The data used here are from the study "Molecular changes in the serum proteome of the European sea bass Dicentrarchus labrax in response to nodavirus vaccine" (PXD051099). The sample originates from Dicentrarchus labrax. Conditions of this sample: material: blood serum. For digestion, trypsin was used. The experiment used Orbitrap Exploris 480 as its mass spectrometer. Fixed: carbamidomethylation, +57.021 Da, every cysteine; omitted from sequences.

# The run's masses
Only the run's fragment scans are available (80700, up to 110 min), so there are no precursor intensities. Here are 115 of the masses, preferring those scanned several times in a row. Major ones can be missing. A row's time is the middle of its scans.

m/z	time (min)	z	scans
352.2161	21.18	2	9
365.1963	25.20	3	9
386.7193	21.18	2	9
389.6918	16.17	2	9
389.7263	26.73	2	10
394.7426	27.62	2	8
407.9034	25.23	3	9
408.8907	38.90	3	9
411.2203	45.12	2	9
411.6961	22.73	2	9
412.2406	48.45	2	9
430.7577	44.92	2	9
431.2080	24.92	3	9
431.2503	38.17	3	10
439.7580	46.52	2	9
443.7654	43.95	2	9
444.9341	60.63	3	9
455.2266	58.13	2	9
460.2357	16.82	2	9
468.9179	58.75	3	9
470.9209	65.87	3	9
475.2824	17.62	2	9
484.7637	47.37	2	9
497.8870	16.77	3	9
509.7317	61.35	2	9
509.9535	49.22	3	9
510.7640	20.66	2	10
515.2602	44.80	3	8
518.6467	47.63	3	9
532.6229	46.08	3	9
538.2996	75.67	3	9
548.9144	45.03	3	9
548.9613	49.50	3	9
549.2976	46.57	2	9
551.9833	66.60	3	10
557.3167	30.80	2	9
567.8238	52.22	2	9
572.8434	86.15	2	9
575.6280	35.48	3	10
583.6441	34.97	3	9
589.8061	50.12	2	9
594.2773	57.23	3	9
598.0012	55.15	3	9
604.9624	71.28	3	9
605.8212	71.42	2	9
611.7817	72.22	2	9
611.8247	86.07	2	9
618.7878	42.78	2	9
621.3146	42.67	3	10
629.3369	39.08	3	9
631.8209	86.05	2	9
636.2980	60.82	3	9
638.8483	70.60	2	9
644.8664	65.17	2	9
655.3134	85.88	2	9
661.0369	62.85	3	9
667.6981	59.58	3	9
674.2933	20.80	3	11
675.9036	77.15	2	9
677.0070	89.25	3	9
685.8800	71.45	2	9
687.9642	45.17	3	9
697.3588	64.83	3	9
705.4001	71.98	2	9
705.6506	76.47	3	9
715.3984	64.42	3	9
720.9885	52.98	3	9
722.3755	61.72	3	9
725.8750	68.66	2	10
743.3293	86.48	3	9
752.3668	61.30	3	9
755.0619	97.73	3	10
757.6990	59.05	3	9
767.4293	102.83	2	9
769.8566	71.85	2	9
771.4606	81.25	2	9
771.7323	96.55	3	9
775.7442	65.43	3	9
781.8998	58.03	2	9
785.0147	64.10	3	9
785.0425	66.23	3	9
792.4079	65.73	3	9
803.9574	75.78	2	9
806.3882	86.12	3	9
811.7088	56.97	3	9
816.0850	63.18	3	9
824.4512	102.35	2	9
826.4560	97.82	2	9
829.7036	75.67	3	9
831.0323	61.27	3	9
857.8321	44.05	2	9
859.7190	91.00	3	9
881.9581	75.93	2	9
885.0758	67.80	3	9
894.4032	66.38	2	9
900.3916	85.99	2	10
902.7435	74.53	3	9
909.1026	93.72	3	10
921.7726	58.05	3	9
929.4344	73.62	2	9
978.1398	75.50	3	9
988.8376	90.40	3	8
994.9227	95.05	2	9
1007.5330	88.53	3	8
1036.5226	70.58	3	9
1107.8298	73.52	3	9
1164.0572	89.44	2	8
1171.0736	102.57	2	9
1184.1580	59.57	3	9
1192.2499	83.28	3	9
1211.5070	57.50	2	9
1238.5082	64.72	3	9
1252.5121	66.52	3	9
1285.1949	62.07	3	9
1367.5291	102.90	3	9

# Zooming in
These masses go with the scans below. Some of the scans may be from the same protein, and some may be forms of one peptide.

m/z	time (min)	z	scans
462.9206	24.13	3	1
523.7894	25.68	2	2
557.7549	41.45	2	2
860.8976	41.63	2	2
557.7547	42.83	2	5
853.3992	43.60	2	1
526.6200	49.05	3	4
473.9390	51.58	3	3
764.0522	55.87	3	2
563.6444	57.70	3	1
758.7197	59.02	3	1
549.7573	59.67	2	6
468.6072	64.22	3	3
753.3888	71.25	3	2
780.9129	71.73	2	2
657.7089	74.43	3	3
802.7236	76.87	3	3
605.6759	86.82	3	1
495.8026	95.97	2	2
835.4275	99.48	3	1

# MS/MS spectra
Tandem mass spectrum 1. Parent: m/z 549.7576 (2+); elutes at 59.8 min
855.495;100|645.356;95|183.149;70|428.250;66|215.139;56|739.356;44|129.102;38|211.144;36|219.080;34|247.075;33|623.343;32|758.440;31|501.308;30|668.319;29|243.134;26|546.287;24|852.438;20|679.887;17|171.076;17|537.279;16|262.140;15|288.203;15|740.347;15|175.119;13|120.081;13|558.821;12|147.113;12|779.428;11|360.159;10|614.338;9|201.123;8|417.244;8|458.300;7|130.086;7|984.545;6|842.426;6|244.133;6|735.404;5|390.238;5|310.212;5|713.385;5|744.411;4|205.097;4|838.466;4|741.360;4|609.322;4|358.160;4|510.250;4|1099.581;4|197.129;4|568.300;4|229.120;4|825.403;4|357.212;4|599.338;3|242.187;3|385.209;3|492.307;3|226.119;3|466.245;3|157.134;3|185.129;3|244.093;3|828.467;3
Ion assignments: y(1) +R (175.12), y(3) +QY (466.25), y(4) +A (537.28), y(5) +M (668.32), y(6) +A (739.36), y(7) +L (852.44), b(2) +DM (247.08), b(3) +L (360.16), a(2) (219.08)
ID: DMLAMAQYR [confident]
From: Vitellogenin domain-containing protein (pum2, A0A8C4GTF6)
Likely interfering peptide: LEPIVEELR, 2+, precursor 549.31. Ions: b(2) (243.13), y(2) (288.20), y(3) (417.24), y(4) (546.29), y(5) (645.36), y(6) (758.44), y(7) (855.50)

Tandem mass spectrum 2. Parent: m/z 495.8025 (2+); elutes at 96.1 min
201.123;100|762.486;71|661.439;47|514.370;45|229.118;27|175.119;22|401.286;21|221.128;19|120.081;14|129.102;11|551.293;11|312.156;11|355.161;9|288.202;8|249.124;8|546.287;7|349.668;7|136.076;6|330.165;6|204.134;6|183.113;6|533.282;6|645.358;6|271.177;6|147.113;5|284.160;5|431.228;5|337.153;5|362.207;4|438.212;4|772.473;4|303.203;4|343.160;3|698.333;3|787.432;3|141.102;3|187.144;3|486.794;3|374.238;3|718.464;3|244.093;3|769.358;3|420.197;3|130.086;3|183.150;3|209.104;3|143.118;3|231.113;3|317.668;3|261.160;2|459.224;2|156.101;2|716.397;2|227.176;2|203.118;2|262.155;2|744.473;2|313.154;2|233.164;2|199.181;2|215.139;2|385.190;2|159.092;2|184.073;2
Ion assignments: y(1) +R (175.12), y(2) +L (288.20), y(3) +I (401.29), y(4) +L (514.37), y(5) +F (661.44), y(6) +T (762.49), b(2) +DL (229.12), b(3) +T (330.17), y(2)-NH3 (271.18), y(6)-H2O (744.47), b(3)-H2O (312.16), b(4)-H2O (459.22), a(2) (201.12), prec-H2O^2 (486.79), internal LT-CO (187.14), internal LI-CO (199.18), internal LT (215.14), internal TF-CO (221.13), internal LI (227.18), internal TF-H2O (231.11), internal FL-CO (233.16), internal TF (249.12), internal FL (261.16), internal LTF (362.21), Imm-F (120.08)
ID: DLTFLILR [confident]
From: Vitellogenin domain-containing protein (pum2, A0A8C4GTF6)
Likely interfering peptide: AHGATIM(+15.99)AAVGDAVGK, 3+, precursor 495.59. Ions: y(1) (147.11), y(2) (204.13), b(2) (209.10), y(3) (303.20), y(4) (374.24), b(5) (438.21), y(6) (546.29), b(6) (551.29), y(7) (645.36), y(8) (716.40), y(9) (787.43)

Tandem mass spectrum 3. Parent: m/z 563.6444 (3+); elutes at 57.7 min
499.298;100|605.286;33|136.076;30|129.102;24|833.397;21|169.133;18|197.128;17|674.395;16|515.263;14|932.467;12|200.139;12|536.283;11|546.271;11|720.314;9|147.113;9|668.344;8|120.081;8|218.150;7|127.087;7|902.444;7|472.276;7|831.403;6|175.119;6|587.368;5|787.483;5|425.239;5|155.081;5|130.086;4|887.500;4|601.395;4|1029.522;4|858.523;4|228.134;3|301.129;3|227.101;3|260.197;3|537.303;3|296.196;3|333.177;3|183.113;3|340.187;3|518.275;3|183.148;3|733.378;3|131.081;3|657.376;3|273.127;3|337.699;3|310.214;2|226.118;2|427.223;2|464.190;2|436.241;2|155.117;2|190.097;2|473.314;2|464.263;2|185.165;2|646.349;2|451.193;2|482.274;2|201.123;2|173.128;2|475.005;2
Ion assignments: y(1) +K (147.11), y(4) +AVR (473.31), y(5) +N (587.37), y(6) +S (674.40), y(6)^2 (337.70), y(7) +L (787.48), y(8) +A (858.52), b(5) (537.30), b(6) +M (668.34), b(7) +Y (831.40), b(8) +A (902.44), y(1)-H2O (129.10), y(1)-NH3 (130.09), y(6)-NH3 (657.38), b(3)-H2O^2 (155.08), Imm-Y (136.08)
ID: (-17.03)-QSKPIMYALSNAVRK [confident]
From: Vitellogenin domain-containing protein (pum2, A0A8C4GTF6)

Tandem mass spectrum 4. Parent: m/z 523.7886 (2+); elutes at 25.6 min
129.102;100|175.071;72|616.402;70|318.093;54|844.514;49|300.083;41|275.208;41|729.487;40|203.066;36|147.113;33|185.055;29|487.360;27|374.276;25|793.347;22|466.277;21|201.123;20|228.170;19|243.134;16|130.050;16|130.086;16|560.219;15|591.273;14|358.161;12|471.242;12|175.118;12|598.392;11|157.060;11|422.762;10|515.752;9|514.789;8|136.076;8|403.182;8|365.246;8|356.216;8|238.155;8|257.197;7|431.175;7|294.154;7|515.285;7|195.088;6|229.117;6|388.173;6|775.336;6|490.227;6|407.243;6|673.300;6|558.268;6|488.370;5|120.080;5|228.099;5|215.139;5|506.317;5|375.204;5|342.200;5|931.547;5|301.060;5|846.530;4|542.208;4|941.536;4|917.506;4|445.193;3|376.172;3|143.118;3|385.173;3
Ion assignments: y(1) +K (147.11), y(2) +K (275.21), y(3) +V (374.28), y(4) +I (487.36), y(5) +E (616.40), y(6) +I (729.49), y(6)^2 (365.25), y(7) +D (844.51), y(7)^2 (422.76), y(8) +S (931.55), y(8)^2 (466.28), b(2) +DS (203.07), b(3) +D (318.09), b(4) +I (431.18), b(5) +E (560.22), b(6) +I (673.30), y(1)-H2O (129.10), y(1)-NH3 (130.09), y(2)-H2O (257.20), y(5)-H2O (598.39), b(2)-H2O (185.06), b(3)-H2O (300.08), b(5)-H2O (542.21), a(2) (175.07), a(4) (403.18), prec-H2O^2 (514.79), internal DI-CO (201.12), internal IE-CO (215.14), internal VK (228.17), internal DI (229.12), internal IE (243.13), internal EIV (342.20), internal IEI (356.22), internal DIE (358.16), internal SDIE (445.19), internal DIEI (471.24)
ID: DSDIEIVKK [confident]
From: Vitellogenin domain-containing protein (pum2, A0A8C4GTF6)

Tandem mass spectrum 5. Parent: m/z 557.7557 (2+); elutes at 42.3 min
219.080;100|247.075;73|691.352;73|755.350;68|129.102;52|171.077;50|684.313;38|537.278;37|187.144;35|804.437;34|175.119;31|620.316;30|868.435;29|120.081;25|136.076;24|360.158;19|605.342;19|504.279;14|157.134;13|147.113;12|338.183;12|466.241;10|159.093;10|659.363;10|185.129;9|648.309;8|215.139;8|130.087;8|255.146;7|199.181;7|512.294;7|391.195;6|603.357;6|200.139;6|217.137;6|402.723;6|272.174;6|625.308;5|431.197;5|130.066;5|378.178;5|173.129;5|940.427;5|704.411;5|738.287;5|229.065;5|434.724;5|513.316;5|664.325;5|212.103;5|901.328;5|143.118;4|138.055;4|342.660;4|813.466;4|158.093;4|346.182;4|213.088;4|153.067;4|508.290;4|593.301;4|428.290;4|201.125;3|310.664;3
Against scan 1, this peptide measures about 16.00 Da heavier. Shared peaks include scan 1's b(2), b(3), y(1), y(3) and y(4). Moved by the same mass: that scan's y(5) to 684.31, y(6) to 755.35, y(7) to 868.44.
Ion assignments: y(1) +R (175.12), y(2) +Y (338.18), y(3) +Q (466.24), y(4) +A (537.28), y(5) +M(+15.99) (684.31), y(5)^2 (342.66), y(6) +A (755.35), y(6)^2 (378.18), y(7) +L (868.44), y(7)^2 (434.72), b(2) +DM (247.08), b(3) +L (360.16), b(4) +A (431.20), y(1)-NH3 (158.09), y(5)-CH4SO (620.32), y(5)-CH4SO^2 (310.66), y(6)-CH4SO (691.35), y(6)-CH4SO^2 (346.18), y(7)-CH4SO (804.44), y(7)-CH4SO^2 (402.72), b(2)-H2O (229.07), a(2) (219.08), internal LA-CO (157.13), internal LA (185.13), Imm-Y (136.08)
ID: DMLAM(+15.99)AQYR [confident]
From: Vitellogenin domain-containing protein (pum2, A0A8C4GTF6)

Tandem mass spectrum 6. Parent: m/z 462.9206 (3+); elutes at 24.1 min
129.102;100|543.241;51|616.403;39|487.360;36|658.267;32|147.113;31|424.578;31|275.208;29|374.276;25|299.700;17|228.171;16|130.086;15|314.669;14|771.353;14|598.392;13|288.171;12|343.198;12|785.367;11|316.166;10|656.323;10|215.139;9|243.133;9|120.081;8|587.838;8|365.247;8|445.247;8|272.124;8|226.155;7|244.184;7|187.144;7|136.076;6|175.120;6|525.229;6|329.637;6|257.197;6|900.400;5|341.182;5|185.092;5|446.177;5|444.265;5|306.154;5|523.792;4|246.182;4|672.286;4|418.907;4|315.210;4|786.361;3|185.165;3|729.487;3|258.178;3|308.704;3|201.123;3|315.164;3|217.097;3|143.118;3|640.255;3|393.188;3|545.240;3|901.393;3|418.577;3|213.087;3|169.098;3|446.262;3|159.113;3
Relative to scan 4, the neutral mass is about 340.18 Da heavier. Shared peaks include that scan's y(1), y(2), y(3), y(4), y(5), y(6) and y(6)^2. Moved by the same mass: scan 4's b(2) to 543.24 (b(5) here), b(3) to 658.27 (b(6) here), b(4) to 771.35 (b(7) here), b(5) to 900.40 (b(8) here).
Ion assignments: y(1) +K (147.11), y(2) +K (275.21), y(3) +V (374.28), y(4) +I (487.36), y(4)^2 (244.18), y(5) +E (616.40), y(5)^2 (308.70), y(6) +I (729.49), y(6)^2 (365.25), y(9)^2 +DSD (523.79), y(10)^2 +K (587.84), y(11)^3 +P (424.58), b(2) +DP (213.09), b(3) +K (341.18), b(5) +DS (543.24), b(5)^2 (272.12), b(6) +D (658.27), b(6)^2 (329.64), b(7) +I (771.35), b(8) +E (900.40), y(1)-H2O (129.10), y(1)-NH3 (130.09), y(2)-H2O (257.20), y(5)-H2O (598.39), y(5)-H2O^2 (299.70), b(5)-H2O (525.23), b(6)-H2O (640.26), a(2) (185.09), internal IE-CO (215.14), internal PK (226.16), internal VK (228.17), internal IE (243.13), internal PKDSDI (656.32)
ID: DPKDSDIEIVKK [confident]
From: Vitellogenin domain-containing protein (pum2, A0A8C4GTF6)

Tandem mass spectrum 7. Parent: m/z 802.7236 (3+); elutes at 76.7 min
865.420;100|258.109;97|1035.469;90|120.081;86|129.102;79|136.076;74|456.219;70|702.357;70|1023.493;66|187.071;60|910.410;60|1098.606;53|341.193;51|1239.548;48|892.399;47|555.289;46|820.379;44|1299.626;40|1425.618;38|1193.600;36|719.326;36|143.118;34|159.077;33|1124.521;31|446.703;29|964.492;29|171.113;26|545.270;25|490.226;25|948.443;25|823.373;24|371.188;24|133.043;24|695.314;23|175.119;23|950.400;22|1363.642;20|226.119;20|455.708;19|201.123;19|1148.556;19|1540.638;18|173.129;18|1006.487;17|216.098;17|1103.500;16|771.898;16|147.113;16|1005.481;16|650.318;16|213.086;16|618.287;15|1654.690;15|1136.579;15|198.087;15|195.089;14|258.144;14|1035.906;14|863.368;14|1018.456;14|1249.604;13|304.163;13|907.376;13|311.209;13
Ion assignments: y(1) +R (175.12), y(2) +E (304.16), y(4) +GE (490.23), y(5) +Q (618.29), y(6) +T (719.33), y(7) +T (820.38), y(8) +Q (948.44), y(9) +S (1035.47), y(10) +L (1148.56), y(11) +T (1249.60), y(12) +N (1363.64), b(2) +DA (187.07), b(3) +A (258.11), b(4) +I (371.19), y(9)-NH3 (1018.46), a(2) (159.08)
ID: DAAIATMQQLNTLSQTTQGEER [confident]
From: Vitellogenin domain-containing protein (pum2, A0A8C4GTF6)

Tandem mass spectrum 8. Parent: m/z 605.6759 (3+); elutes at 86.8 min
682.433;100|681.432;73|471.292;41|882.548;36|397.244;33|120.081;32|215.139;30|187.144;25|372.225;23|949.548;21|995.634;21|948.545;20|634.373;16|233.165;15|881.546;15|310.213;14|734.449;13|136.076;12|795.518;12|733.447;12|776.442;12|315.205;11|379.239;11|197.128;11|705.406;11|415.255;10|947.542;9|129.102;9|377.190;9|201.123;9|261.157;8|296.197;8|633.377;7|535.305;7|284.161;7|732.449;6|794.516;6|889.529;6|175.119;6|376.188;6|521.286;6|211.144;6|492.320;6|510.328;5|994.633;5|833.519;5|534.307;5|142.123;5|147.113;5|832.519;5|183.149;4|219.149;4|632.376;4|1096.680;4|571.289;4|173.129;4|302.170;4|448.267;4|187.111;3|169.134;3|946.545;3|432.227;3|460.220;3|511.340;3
Ion assignments: y(1) +R (175.12), y(4) +QAF (521.29), y(5) +I (634.37), y(6) +A (705.41), y(7) +A (776.44), y(8) +L (889.53), Imm-F (120.08)
ID: QPATTLSVQLAAIQAFR [probable]
From: Vitellogenin domain-containing protein (pum2, A0A8C4GTF6)
Likely interfering peptide: LTISIPLPLGGK, 2+, precursor 604.88. Ions: y(1) (147.11), b(2) (215.14), y(3) (261.16), b(4) (415.26), y(5) (471.29), y(7) (681.43), y(8) (794.52), y(9) (881.55), y(10) (994.63)

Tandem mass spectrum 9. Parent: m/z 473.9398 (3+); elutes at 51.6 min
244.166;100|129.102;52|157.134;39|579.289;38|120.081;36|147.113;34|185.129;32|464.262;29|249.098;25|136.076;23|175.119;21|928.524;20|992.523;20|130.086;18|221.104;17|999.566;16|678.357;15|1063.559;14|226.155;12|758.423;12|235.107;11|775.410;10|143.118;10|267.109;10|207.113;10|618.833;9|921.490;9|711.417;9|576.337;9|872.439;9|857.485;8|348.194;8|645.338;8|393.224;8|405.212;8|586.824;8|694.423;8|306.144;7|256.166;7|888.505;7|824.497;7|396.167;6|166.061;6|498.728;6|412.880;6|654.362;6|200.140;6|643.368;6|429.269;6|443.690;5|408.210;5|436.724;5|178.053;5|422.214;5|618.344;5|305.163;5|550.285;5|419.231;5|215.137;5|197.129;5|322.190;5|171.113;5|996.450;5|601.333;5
Ion assignments: y(1) +K (147.11), y(2) +P (244.17), y(6) (775.41), y(7) +I (888.51), y(10)^2 +AYL (618.34), b(2) +LA (185.13), b(3) +A (256.17), b(4) +Y (419.23), y(1)-H2O (129.10), y(1)-NH3 (130.09), y(2)-H2O (226.16), y(6)-CH4SO (711.42), y(7)-CH4SO (824.50), a(2) (157.13), internal AAY (306.14), internal AYL (348.19), Imm-Y (136.08)
ID: LAAYLILM(+15.99)RDPK [confident]
From: Vitellogenin domain-containing protein (pum2, A0A8C4GTF6)

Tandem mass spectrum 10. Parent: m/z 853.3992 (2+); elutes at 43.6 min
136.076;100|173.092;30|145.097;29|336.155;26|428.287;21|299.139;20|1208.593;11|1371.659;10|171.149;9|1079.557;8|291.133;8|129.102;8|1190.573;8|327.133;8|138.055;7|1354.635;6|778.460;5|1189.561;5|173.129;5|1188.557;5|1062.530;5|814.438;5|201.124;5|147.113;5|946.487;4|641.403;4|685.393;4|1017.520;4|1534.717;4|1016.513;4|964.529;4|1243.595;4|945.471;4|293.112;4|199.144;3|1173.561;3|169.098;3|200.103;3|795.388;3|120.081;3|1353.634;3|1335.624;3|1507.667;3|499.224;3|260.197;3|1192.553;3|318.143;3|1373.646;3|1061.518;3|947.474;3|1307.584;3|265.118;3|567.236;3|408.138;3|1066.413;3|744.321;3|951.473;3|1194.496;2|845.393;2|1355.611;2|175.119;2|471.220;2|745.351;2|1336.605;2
Ion assignments: y(1) +K (147.11), y(2) +I (260.20), y(4) +PA (428.29), y(7) +AAD (685.39), y(8) +E (814.44), y(9) +M (945.47), y(10) +A (1016.51), y(12) +GD (1188.56), b(2) +VV (199.14), y(1)-H2O (129.10), a(2) (171.15), y(10) 13C (1017.52), y(12) 13C (1189.56), y(12) 13C2 (1190.57)
ID: VVGNM(+15.99)GDAMEAADPAIK with an M+1 precursor [probable]
From: Vitellogenin domain-containing protein (pum2, A0A8C4GTF6)

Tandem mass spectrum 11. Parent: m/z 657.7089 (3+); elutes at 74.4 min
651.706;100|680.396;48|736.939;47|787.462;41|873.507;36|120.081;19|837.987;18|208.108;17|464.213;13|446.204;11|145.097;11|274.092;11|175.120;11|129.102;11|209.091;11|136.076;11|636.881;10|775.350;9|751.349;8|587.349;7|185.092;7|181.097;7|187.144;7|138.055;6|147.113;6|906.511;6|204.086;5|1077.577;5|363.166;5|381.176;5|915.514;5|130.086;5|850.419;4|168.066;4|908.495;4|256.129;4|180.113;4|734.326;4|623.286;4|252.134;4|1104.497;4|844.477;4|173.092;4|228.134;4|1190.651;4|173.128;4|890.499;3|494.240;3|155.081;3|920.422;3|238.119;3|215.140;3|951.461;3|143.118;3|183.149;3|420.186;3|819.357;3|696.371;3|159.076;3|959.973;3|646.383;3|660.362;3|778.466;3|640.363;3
Ion assignments: y(1) +R (175.12), y(10)^2 (587.35), y(11)^2 +V (636.88), y(12)^2 +S (680.40), y(13)^2 +L (736.94), y(14)^2 +T (787.46), y(15)^2 +T (837.99), y(16)^2 +A (873.51), y(5)-NH3 (660.36), y(7)-NH3 (844.48), y(8)-NH3 (915.51), b(2)-H2O (208.11), b(2)-NH3 (209.09), b(4)-NH3 (381.18), b(17)-NH3^2 (890.50), prec-H2O^3 (651.71), internal AT-CO (145.10), internal AT-H2O (155.08), internal AT (173.09), internal TL-CO (187.14), internal TL (215.14), internal VQ (228.13), Imm-F (120.08)
ID: QPATTLSVQLAAIQAFRR [probable]
From: Vitellogenin domain-containing protein (pum2, A0A8C4GTF6)

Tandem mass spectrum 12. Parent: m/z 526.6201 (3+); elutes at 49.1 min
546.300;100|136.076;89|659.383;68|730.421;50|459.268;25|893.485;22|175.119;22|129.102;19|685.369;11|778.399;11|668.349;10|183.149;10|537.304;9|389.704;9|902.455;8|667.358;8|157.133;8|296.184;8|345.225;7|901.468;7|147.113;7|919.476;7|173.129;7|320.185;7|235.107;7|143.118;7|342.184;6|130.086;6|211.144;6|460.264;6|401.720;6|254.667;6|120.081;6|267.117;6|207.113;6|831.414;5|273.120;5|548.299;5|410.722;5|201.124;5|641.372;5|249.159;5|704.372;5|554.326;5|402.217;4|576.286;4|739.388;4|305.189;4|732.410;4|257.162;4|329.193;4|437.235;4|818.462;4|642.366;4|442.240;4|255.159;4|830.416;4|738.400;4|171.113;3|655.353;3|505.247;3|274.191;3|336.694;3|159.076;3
Ion assignments: y(1) +R (175.12), y(2) +V (274.19), y(3) +A (345.23), y(4) +N (459.27), y(5) +S (546.30), y(6) +L (659.38), y(7) +A (730.42), y(8) +Y (893.49), b(5) (554.33), b(6) +M (685.37), b(8) +YA (919.48), y(2)-NH3 (257.16), y(4)-NH3 (442.24), y(6)-H2O (641.37), b(5)-NH3 (537.30), b(6)-H2O (667.36), b(6)-NH3 (668.35), b(7)-H2O (830.42), b(7)-NH3 (831.41), b(8)-H2O (901.47), internal AV-CO (143.12), internal AV (171.11), internal LS-CO (173.13), internal PI-CO (183.15), internal LS (201.12), internal YA-CO (207.11), internal PI (211.14), internal YA (235.11), internal SNA (273.12), internal PIM (342.18), internal PIMY (505.25), internal PIMYA (576.29), Imm-Y (136.08)
ID: QSKPIMYALSNAVR [confident]
From: Vitellogenin domain-containing protein (pum2, A0A8C4GTF6)

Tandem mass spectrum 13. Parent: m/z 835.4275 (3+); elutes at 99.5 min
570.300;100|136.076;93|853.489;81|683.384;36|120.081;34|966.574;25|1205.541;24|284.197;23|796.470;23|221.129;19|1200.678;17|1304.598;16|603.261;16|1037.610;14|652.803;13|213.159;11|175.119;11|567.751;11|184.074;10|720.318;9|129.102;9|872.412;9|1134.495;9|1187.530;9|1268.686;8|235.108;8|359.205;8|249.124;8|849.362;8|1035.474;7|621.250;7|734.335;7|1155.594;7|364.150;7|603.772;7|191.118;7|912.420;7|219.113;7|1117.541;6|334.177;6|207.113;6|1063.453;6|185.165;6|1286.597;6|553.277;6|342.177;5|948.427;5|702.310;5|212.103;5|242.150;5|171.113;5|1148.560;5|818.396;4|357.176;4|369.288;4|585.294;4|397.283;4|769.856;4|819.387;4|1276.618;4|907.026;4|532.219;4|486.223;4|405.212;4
Ion assignments: y(1) +R (175.12), y(3) +PS (359.21), y(5) +PN (570.30), y(6) +L (683.38), y(7) +L (796.47), y(8) +G (853.49), y(9) +L (966.57), y(10) +A (1037.61), y(11) +Y (1200.68), b(2) +TF (249.12), b(3) +D (364.15), b(6) +EGA (621.25), b(7) +V (720.32), b(8) +E (849.36), b(9) +V (948.43), b(10) +D (1063.45), b(11) +A (1134.50), b(12) +A (1205.54), b(13) +V (1304.60), y(3)-NH3 (342.18), y(5)-NH3 (553.28), b(7)-H2O (702.31), b(12)-H2O (1187.53), b(13)-H2O (1286.60), a(2) (221.13), internal AV (171.11), internal YA-CO (207.11), internal PN (212.10), internal YA (235.11), internal AAV (242.15), internal LGL (284.20), internal AVY (334.18), internal EGAV (357.18), internal LGLL (397.28), internal AAVY (405.21), Imm-F (120.08), Imm-Y (136.08)
ID: TFDEGAVEVDAAVYALGLLPNPSR [confident]
From: Vitellogenin domain-containing protein (pum2, A0A8C4GTF6)

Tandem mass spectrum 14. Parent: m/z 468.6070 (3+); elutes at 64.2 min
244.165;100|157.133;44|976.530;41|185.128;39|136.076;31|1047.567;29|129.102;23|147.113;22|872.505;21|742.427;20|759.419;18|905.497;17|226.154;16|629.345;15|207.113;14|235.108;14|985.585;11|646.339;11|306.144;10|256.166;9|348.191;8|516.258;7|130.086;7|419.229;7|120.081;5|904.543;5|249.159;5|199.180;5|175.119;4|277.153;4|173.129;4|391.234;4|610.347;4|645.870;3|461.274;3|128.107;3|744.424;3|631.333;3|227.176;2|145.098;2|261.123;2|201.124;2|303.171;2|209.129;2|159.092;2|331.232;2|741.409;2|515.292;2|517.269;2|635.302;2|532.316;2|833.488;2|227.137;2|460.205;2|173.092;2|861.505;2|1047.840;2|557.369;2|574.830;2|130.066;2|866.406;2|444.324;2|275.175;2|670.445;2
Against scan 9, this peptide measures about 16.00 Da lighter. The peaks in common include scan 9's b(2), b(3), b(4), y(1) and y(2). Shifted by that mass, divided by the ion's charge: that scan's y(6) to 759.42, y(7) to 872.51, y(10)^2 to 610.35.
Ion assignments: y(1) +K (147.11), y(2) +P (244.17), y(4) +RD (515.29), y(5) +M (646.34), y(6) +L (759.42), y(7) +I (872.51), y(8) +L (985.59), y(9)^2 +Y (574.83), y(10)^2 +A (610.35), y(11)^2 +A (645.87), b(2) +LA (185.13), b(3) +A (256.17), b(4) +Y (419.23), b(5) +L (532.32), y(1)-H2O (129.10), y(1)-NH3 (130.09), y(2)-H2O (226.15), y(2)-NH3 (227.14), y(6)-H2O (741.41), a(2) (157.13), a(4) (391.23), internal LI-CO (199.18), internal AY-CO (207.11), internal LI (227.18), internal AY (235.11), internal YL-CO (249.16), internal YL (277.15), internal AAY (306.14), internal AYL (348.19), internal AYLI (461.27), internal LMRD (516.26), Imm-Y (136.08)
ID: LAAYLILMRDPK [confident]
From: Vitellogenin domain-containing protein (pum2, A0A8C4GTF6)

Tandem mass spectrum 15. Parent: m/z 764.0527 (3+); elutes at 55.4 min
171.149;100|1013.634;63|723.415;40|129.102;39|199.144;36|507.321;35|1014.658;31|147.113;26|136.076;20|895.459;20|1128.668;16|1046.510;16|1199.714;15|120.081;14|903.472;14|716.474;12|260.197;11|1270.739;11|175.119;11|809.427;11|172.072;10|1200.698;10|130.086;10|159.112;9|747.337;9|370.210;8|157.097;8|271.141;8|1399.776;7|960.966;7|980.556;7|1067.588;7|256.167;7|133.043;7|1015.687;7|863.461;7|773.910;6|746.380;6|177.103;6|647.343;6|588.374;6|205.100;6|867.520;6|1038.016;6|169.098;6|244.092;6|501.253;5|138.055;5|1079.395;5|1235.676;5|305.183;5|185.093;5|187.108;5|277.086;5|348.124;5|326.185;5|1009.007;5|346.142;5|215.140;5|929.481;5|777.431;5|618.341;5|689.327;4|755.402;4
Ion assignments: y(1) +K (147.11), y(2) +L (260.20), y(5) +NTL (588.37), y(6) +K (716.47), y(9) +P(+15.99)AI (1013.63), y(9)^2 (507.32), y(10) +D (1128.67), y(11) +A (1199.71), y(12) +A (1270.74), y(13) +E (1399.78), y(14)^2 +M(+15.99) (773.91), y(15)^2 +A (809.43), y(17)^2 +GD (895.46), y(18)^2 +M (960.97), y(20)^2 +GN (1046.51), b(2) +VV (199.14), b(3) +G (256.17), b(4) +N (370.21), b(5) +M (501.25), y(1)-H2O (129.10), y(1)-NH3 (130.09), y(15)-CH4SO^2 (777.43), y(17)-CH4SO^2 (863.46), y(19)-H2O^2 (1009.01), a(2) (171.15), internal VG (157.10), internal GN (172.07), internal P(+15.99)A (185.09), internal TL (215.14), internal GDA (244.09), internal VGN (271.14), internal M(+15.99)E (277.09), internal AM(+15.99)E (348.12)
ID: VVGNMGDAM(+15.99)EAADP(+15.99)AIKNTLLK [confident]
From: Vitellogenin domain-containing protein (pum2, A0A8C4GTF6)
Likely interfering peptide: GFSPASGSIPGPPVTR, 2+, precursor 763.90. Ions: y(1) (175.12), y(7) (723.42), y(10) (980.56), y(11) (1067.59), y(13) (1235.68)

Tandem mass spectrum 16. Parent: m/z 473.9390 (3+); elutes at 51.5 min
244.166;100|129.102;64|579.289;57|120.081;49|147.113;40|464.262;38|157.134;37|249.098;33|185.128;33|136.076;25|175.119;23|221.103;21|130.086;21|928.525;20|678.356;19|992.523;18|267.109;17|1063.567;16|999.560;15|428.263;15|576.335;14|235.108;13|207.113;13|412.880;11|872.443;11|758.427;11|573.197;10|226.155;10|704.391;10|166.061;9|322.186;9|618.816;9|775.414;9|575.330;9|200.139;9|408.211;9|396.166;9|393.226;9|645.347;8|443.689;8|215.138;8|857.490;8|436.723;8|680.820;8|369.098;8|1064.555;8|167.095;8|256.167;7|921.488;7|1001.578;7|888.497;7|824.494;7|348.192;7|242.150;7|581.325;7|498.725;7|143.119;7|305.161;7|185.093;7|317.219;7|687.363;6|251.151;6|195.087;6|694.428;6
Same precursor as scan 9 and at about the same time. Recurring here: that scan's b(2), b(3), y(1), y(2), y(6) and y(7).
Ion assignments: y(1) +K (147.11), y(2) +P (244.17), y(6) (775.41), y(7) +I (888.50), y(8) +L (1001.58), b(2) +LA (185.13), b(3) +A (256.17), y(1)-H2O (129.10), y(1)-NH3 (130.09), y(2)-H2O (226.16), y(7)-CH4SO (824.49), y(11)-NH3^2 (645.35), a(2) (157.13), internal AYL (348.19), Imm-Y (136.08)
ID: LAAYLILM(+15.99)RDPK [confident]
From: Vitellogenin domain-containing protein (pum2, A0A8C4GTF6)

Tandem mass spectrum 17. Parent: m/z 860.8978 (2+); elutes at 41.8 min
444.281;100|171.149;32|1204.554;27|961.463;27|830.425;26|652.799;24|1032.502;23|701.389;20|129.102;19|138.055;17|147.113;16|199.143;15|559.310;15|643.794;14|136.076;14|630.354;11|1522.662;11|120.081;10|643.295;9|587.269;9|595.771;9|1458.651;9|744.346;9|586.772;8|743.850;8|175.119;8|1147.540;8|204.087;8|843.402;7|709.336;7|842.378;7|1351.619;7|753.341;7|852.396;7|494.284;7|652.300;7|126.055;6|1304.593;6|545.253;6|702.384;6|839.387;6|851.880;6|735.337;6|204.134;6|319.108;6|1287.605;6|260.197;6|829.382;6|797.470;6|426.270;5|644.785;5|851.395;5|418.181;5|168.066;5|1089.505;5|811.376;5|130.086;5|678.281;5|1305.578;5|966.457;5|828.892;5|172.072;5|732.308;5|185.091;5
Against scan 15, this peptide measures about 569.36 Da lighter. The peaks in common include scan 15's b(2), y(1) and y(2). Shifted by that mass: that scan's y(9) to 444.28 (y(4) here), y(10) to 559.31 (y(5) here), y(11) to 630.35 (y(6) here), y(12) to 701.39 (y(7) here), y(13) to 830.43 (y(8) here).
Ion assignments: y(1) +K (147.11), y(2) +I (260.20), y(4) +P(+15.99)A (444.28), y(5) +D (559.31), y(6) +A (630.35), y(7) +A (701.39), y(8) +E (830.43), y(9) +M (961.46), y(10) +A (1032.50), y(11) +D (1147.54), y(12) +G (1204.55), y(15) +GNM(+15.99) (1522.66), y(16)^2 +V (811.38), b(2) +VV (199.14), y(1)-H2O (129.10), y(1)-NH3 (130.09), y(4)-H2O (426.27), y(15)-CH4SO (1458.65), a(2) (171.15), prec-H2O^2 (851.88), prec-NH3^2 (852.40), internal GN (172.07), internal P(+15.99)A (185.09), internal GNM(+15.99) (319.11)
ID: VVGNM(+15.99)GDAMEAADP(+15.99)AIK [confident]
From: Vitellogenin domain-containing protein (pum2, A0A8C4GTF6)

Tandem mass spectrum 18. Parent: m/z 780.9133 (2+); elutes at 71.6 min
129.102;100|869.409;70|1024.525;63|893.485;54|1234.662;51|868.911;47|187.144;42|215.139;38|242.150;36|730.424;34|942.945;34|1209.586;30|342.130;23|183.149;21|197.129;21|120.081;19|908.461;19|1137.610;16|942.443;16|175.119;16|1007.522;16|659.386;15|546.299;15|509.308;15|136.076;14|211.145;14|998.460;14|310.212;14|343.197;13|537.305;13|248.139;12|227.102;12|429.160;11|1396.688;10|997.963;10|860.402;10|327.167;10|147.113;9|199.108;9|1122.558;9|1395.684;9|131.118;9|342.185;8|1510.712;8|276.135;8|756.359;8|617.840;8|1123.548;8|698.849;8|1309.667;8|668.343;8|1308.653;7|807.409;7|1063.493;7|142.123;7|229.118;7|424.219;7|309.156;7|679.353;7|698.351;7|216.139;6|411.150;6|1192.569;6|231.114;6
Compared with scan 12, this peptide measures about 17.03 Da lighter. The peaks in common include scan 12's y(1), y(5), y(6), y(7) and y(8). Moved by the same mass: scan 12's b(5) to 537.31, b(6) to 668.34.
Ion assignments: y(1) +R (175.12), y(5) (546.30), y(6) +L (659.39), y(7) +A (730.42), y(8) +Y (893.49), y(9) +M (1024.53), y(10) +I (1137.61), y(11) +P (1234.66), y(11)^2 (617.84), b(3) +(-17.03)-QSK (327.17), b(4) +P (424.22), b(5) +I (537.31), b(6) +M (668.34), b(3)-H2O (309.16), a(5) (509.31), internal PIM (342.19), Imm-Y (136.08)
ID: (-17.03)-QSKPIMYALSNAVR [confident]
From: Vitellogenin domain-containing protein (pum2, A0A8C4GTF6)
Likely interfering peptide: ITIQFPEDSVSDVTQNRFDK, 3+, precursor 780.39. Ions: y(1) (147.11), b(2) (215.14), y(5) (679.35), y(6) (807.41), y(7) (908.46), y(8) (1007.52), y(9) (1122.56), y(10) (1209.59), y(11) (1308.65), y(12) (1395.68), y(13) (1510.71)

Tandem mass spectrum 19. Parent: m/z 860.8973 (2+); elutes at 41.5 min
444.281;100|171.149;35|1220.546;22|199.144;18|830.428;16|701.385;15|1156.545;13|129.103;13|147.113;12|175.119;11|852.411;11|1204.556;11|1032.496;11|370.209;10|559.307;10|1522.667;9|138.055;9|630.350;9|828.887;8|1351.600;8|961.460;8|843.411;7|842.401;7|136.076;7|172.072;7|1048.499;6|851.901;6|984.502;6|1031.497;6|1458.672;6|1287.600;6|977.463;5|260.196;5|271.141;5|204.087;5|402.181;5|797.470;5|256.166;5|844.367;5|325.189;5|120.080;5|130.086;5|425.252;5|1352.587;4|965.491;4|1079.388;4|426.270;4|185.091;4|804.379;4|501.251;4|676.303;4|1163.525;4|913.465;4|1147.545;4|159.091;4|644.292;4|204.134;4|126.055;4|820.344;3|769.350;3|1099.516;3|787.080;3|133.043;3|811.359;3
Same precursor as scan 17 and at about the same time. A modification may sit on another residue here, which would move the fragments between the two sites. The peaks in common include that scan's y(2), y(4), y(5), y(6), y(7), y(8), y(15) and y(16)^2.
Ion assignments: y(1) +K (147.11), y(2) +I (260.20), y(4) +P(+15.99)A (444.28), y(5) +D (559.31), y(6) +A (630.35), y(7) +A (701.39), y(8) +E (830.43), y(9) +M(+15.99) (977.46), y(10) +A (1048.50), y(11) +D (1163.53), y(12) +G (1220.55), y(13) +M (1351.60), y(13)^2 (676.30), y(15) +GN (1522.67), y(16)^2 +V (811.36), b(2) +VV (199.14), b(3) +G (256.17), b(4) +N (370.21), b(5) +M (501.25), y(1)-H2O (129.10), y(1)-NH3 (130.09), y(4)-H2O (426.27), y(9)-CH4SO (913.47), y(10)-CH4SO (984.50), y(12)-CH4SO (1156.55), a(2) (171.15), prec-H2O^2 (851.90), internal GN (172.07), internal P(+15.99)A (185.09), internal VGN (271.14), internal VGNM (402.18)
ID: VVGNMGDAM(+15.99)EAADP(+15.99)AIK [confident]
From: Vitellogenin domain-containing protein (pum2, A0A8C4GTF6)

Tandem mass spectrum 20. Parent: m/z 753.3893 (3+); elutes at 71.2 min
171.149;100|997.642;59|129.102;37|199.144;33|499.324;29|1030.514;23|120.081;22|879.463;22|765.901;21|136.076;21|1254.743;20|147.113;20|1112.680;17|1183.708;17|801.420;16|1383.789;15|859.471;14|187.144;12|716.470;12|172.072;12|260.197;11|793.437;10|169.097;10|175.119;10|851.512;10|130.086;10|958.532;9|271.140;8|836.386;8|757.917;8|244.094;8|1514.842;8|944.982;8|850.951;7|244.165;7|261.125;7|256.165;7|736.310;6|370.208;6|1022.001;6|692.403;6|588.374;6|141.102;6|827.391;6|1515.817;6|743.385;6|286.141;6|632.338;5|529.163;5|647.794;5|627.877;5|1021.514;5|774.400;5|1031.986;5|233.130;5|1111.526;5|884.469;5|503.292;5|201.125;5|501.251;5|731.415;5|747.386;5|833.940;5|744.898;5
Relative to scan 15, the neutral mass is about 31.99 Da lighter. Shared peaks include scan 15's b(2), b(3), b(4), b(5), y(1), y(2), y(5) and y(6). Shifted by that mass, divided by the ion's charge: scan 15's y(14)^2 to 757.92, y(15)^2 to 793.44, y(17)^2 to 879.46, y(18)^2 to 944.98, y(20)^2 to 1030.51.
Ion assignments: y(1) +K (147.11), y(2) +L (260.20), y(3)^2 +L (187.14), y(5) +NT (588.37), y(6) +K (716.47), y(9) +PAI (997.64), y(9)^2 (499.32), y(10) +D (1112.68), y(11) +A (1183.71), y(12) +A (1254.74), y(12)^2 (627.88), y(13) +E (1383.79), y(13)^2 (692.40), y(14) +M (1514.84), y(14)^2 (757.92), y(15)^2 +A (793.44), y(16)^2 +D (850.95), y(17)^2 +G (879.46), y(18)^2 +M (944.98), y(20)^2 +GN (1030.51), b(2) +VV (199.14), b(3) +G (256.17), b(4) +N (370.21), b(5) +M (501.25), y(1)-H2O (129.10), y(1)-NH3 (130.09), y(20)-H2O^2 (1021.51), y(20)-NH3^2 (1022.00), b(17)-NH3^2 (827.39), a(2) (171.15), prec-H2O^3 (747.39), internal PA-CO (141.10), internal PA (169.10), internal GN (172.07), internal GDA (244.09), internal VGN (271.14)
ID: VVGNMGDAMEAADPAIKNTLLK [confident]
From: Vitellogenin domain-containing protein (pum2, A0A8C4GTF6)

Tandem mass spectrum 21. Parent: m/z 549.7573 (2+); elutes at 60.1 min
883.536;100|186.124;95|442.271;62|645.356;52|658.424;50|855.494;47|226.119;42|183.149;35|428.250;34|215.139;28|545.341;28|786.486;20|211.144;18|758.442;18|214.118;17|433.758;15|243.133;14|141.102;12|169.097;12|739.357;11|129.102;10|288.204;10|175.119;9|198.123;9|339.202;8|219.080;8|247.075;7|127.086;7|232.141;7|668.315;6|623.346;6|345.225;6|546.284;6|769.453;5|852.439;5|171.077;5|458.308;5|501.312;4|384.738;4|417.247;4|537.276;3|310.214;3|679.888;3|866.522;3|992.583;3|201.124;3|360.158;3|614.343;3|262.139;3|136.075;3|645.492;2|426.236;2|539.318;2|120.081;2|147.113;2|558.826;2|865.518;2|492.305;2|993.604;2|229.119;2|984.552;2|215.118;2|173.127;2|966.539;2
Same precursor as scan 1 and at about the same time. The peaks in common include scan 1's b(2), b(3), y(1), y(4), y(5), y(6) and y(7).
Ion assignments: y(1) +R (175.12), y(4) +AQY (537.28), y(5) +M (668.32), y(6) +A (739.36), y(7) +L (852.44), b(2) +DM (247.08), b(3) +L (360.16), a(2) (219.08), Imm-Y (136.08)
ID: DMLAMAQYR [probable]
From: Vitellogenin domain-containing protein (pum2, A0A8C4GTF6)
Likely interfering peptide: NVPQLSLIGR, 2+, precursor 548.83. Ions: b(2) (214.12), y(2) (232.14), y(3) (345.23), y(4) (458.31), y(5) (545.34), y(6) (658.42), y(7) (786.49), b(8) (865.52), y(8) (883.54)

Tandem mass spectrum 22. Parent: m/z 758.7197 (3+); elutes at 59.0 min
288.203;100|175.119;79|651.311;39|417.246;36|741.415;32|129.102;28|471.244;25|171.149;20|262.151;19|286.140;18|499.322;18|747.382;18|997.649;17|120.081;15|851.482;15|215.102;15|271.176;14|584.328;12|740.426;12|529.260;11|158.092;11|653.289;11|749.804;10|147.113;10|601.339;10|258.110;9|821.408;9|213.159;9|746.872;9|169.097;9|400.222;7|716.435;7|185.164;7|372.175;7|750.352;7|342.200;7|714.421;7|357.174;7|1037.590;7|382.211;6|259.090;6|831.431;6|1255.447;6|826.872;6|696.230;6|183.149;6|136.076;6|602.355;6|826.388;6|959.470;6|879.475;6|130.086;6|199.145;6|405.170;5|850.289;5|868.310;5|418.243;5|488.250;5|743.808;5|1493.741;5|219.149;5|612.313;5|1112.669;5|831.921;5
Ion assignments: y(1) +K (147.11), y(9) (997.65), y(9)^2 (499.32), y(10) +D (1112.67), y(17)^2 (879.48), b(2) +VV (199.15), y(1)-H2O (129.10), y(1)-NH3 (130.09), a(2) (171.15)
ID: VVGNM(+15.99)GDAMEAADPAIKNTLLK [possible] / VVGNMGDAM(+15.99)EAADPAIKNTLLK [unlikely]
The doubt is over which residue is modified.
From: Vitellogenin domain-containing protein (pum2, A0A8C4GTF6), if the peptide is right

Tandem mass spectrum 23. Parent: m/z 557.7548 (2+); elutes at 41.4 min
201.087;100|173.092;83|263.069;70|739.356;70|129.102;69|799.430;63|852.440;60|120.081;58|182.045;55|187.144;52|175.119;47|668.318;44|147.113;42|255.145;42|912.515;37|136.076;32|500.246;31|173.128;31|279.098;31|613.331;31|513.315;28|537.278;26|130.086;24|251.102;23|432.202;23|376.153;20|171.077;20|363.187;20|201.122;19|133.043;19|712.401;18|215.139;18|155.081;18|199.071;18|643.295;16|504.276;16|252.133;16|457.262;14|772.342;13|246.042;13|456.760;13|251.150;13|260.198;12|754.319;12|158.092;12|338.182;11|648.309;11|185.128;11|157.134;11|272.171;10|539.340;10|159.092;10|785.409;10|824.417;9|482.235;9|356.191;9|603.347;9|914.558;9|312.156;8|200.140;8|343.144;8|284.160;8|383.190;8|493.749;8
Same precursor as scan 5. A modification may sit on another residue here, which would move the fragments between the two sites. The peaks in common include scan 5's y(1), y(2) and y(4).
Ion assignments: y(1) +R (175.12), y(2) +Y (338.18), y(4) +AQ (537.28), y(5) +M (668.32), y(6) +A (739.36), y(7) +L (852.44), y(8)^2 +M(+15.99) (500.25), b(2) +DM(+15.99) (263.07), b(3) +L (376.15), y(1)-NH3 (158.09), b(2)-CH4SO (199.07), b(3)-CH4SO (312.16), b(4)-CH4SO (383.19), Imm-Y (136.08)
ID: DM(+15.99)LAMAQYR [confident]
From: Vitellogenin domain-containing protein (pum2, A0A8C4GTF6)

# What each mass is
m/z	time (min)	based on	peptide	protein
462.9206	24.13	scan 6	DPKDSDIEIVKK	pum2
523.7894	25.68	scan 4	DSDIEIVKK	pum2
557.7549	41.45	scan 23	DM(+15.99)LAMAQYR	pum2
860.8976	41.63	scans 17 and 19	VVGNM(+15.99)GDAMEAADP(+15.99)AIK	pum2
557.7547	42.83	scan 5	DMLAM(+15.99)AQYR	pum2
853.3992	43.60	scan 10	VVGNM(+15.99)GDAMEAADPAIK with an M+1 precursor	pum2
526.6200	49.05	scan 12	QSKPIMYALSNAVR	pum2
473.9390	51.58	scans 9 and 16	LAAYLILM(+15.99)RDPK	pum2
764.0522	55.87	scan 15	VVGNMGDAM(+15.99)EAADP(+15.99)AIKNTLLK	pum2
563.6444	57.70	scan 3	(-17.03)-QSKPIMYALSNAVRK	pum2
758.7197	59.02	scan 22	VVGNM(+15.99)GDAMEAADPAIKNTLLK (only a guess)	pum2, if the peptide is right
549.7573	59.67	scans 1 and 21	DMLAMAQYR	pum2
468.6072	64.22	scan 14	LAAYLILMRDPK	pum2
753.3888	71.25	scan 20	VVGNMGDAMEAADPAIKNTLLK	pum2
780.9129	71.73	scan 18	(-17.03)-QSKPIMYALSNAVR	pum2
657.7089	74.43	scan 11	QPATTLSVQLAAIQAFRR	pum2
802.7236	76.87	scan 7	DAAIATMQQLNTLSQTTQGEER	pum2
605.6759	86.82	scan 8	QPATTLSVQLAAIQAFR	pum2
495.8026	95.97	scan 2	DLTFLILR	pum2
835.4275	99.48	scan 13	TFDEGAVEVDAAVYALGLLPNPSR	pum2

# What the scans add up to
- Scans 1, 2, 3, 4, 5, 6, 7, 8, 9, 10, 11, 12, 13, 14, 15, 16, 17, 18, 19, 20, 21 and 23: 13 peptides of Vitellogenin domain-containing protein (pum2, A0A8C4GTF6). These scans cover residues 301-322, 378-401, 406-429, 454-483, 487-504 and 526-546 of its 3268 residues. Scan 22 may belong here too.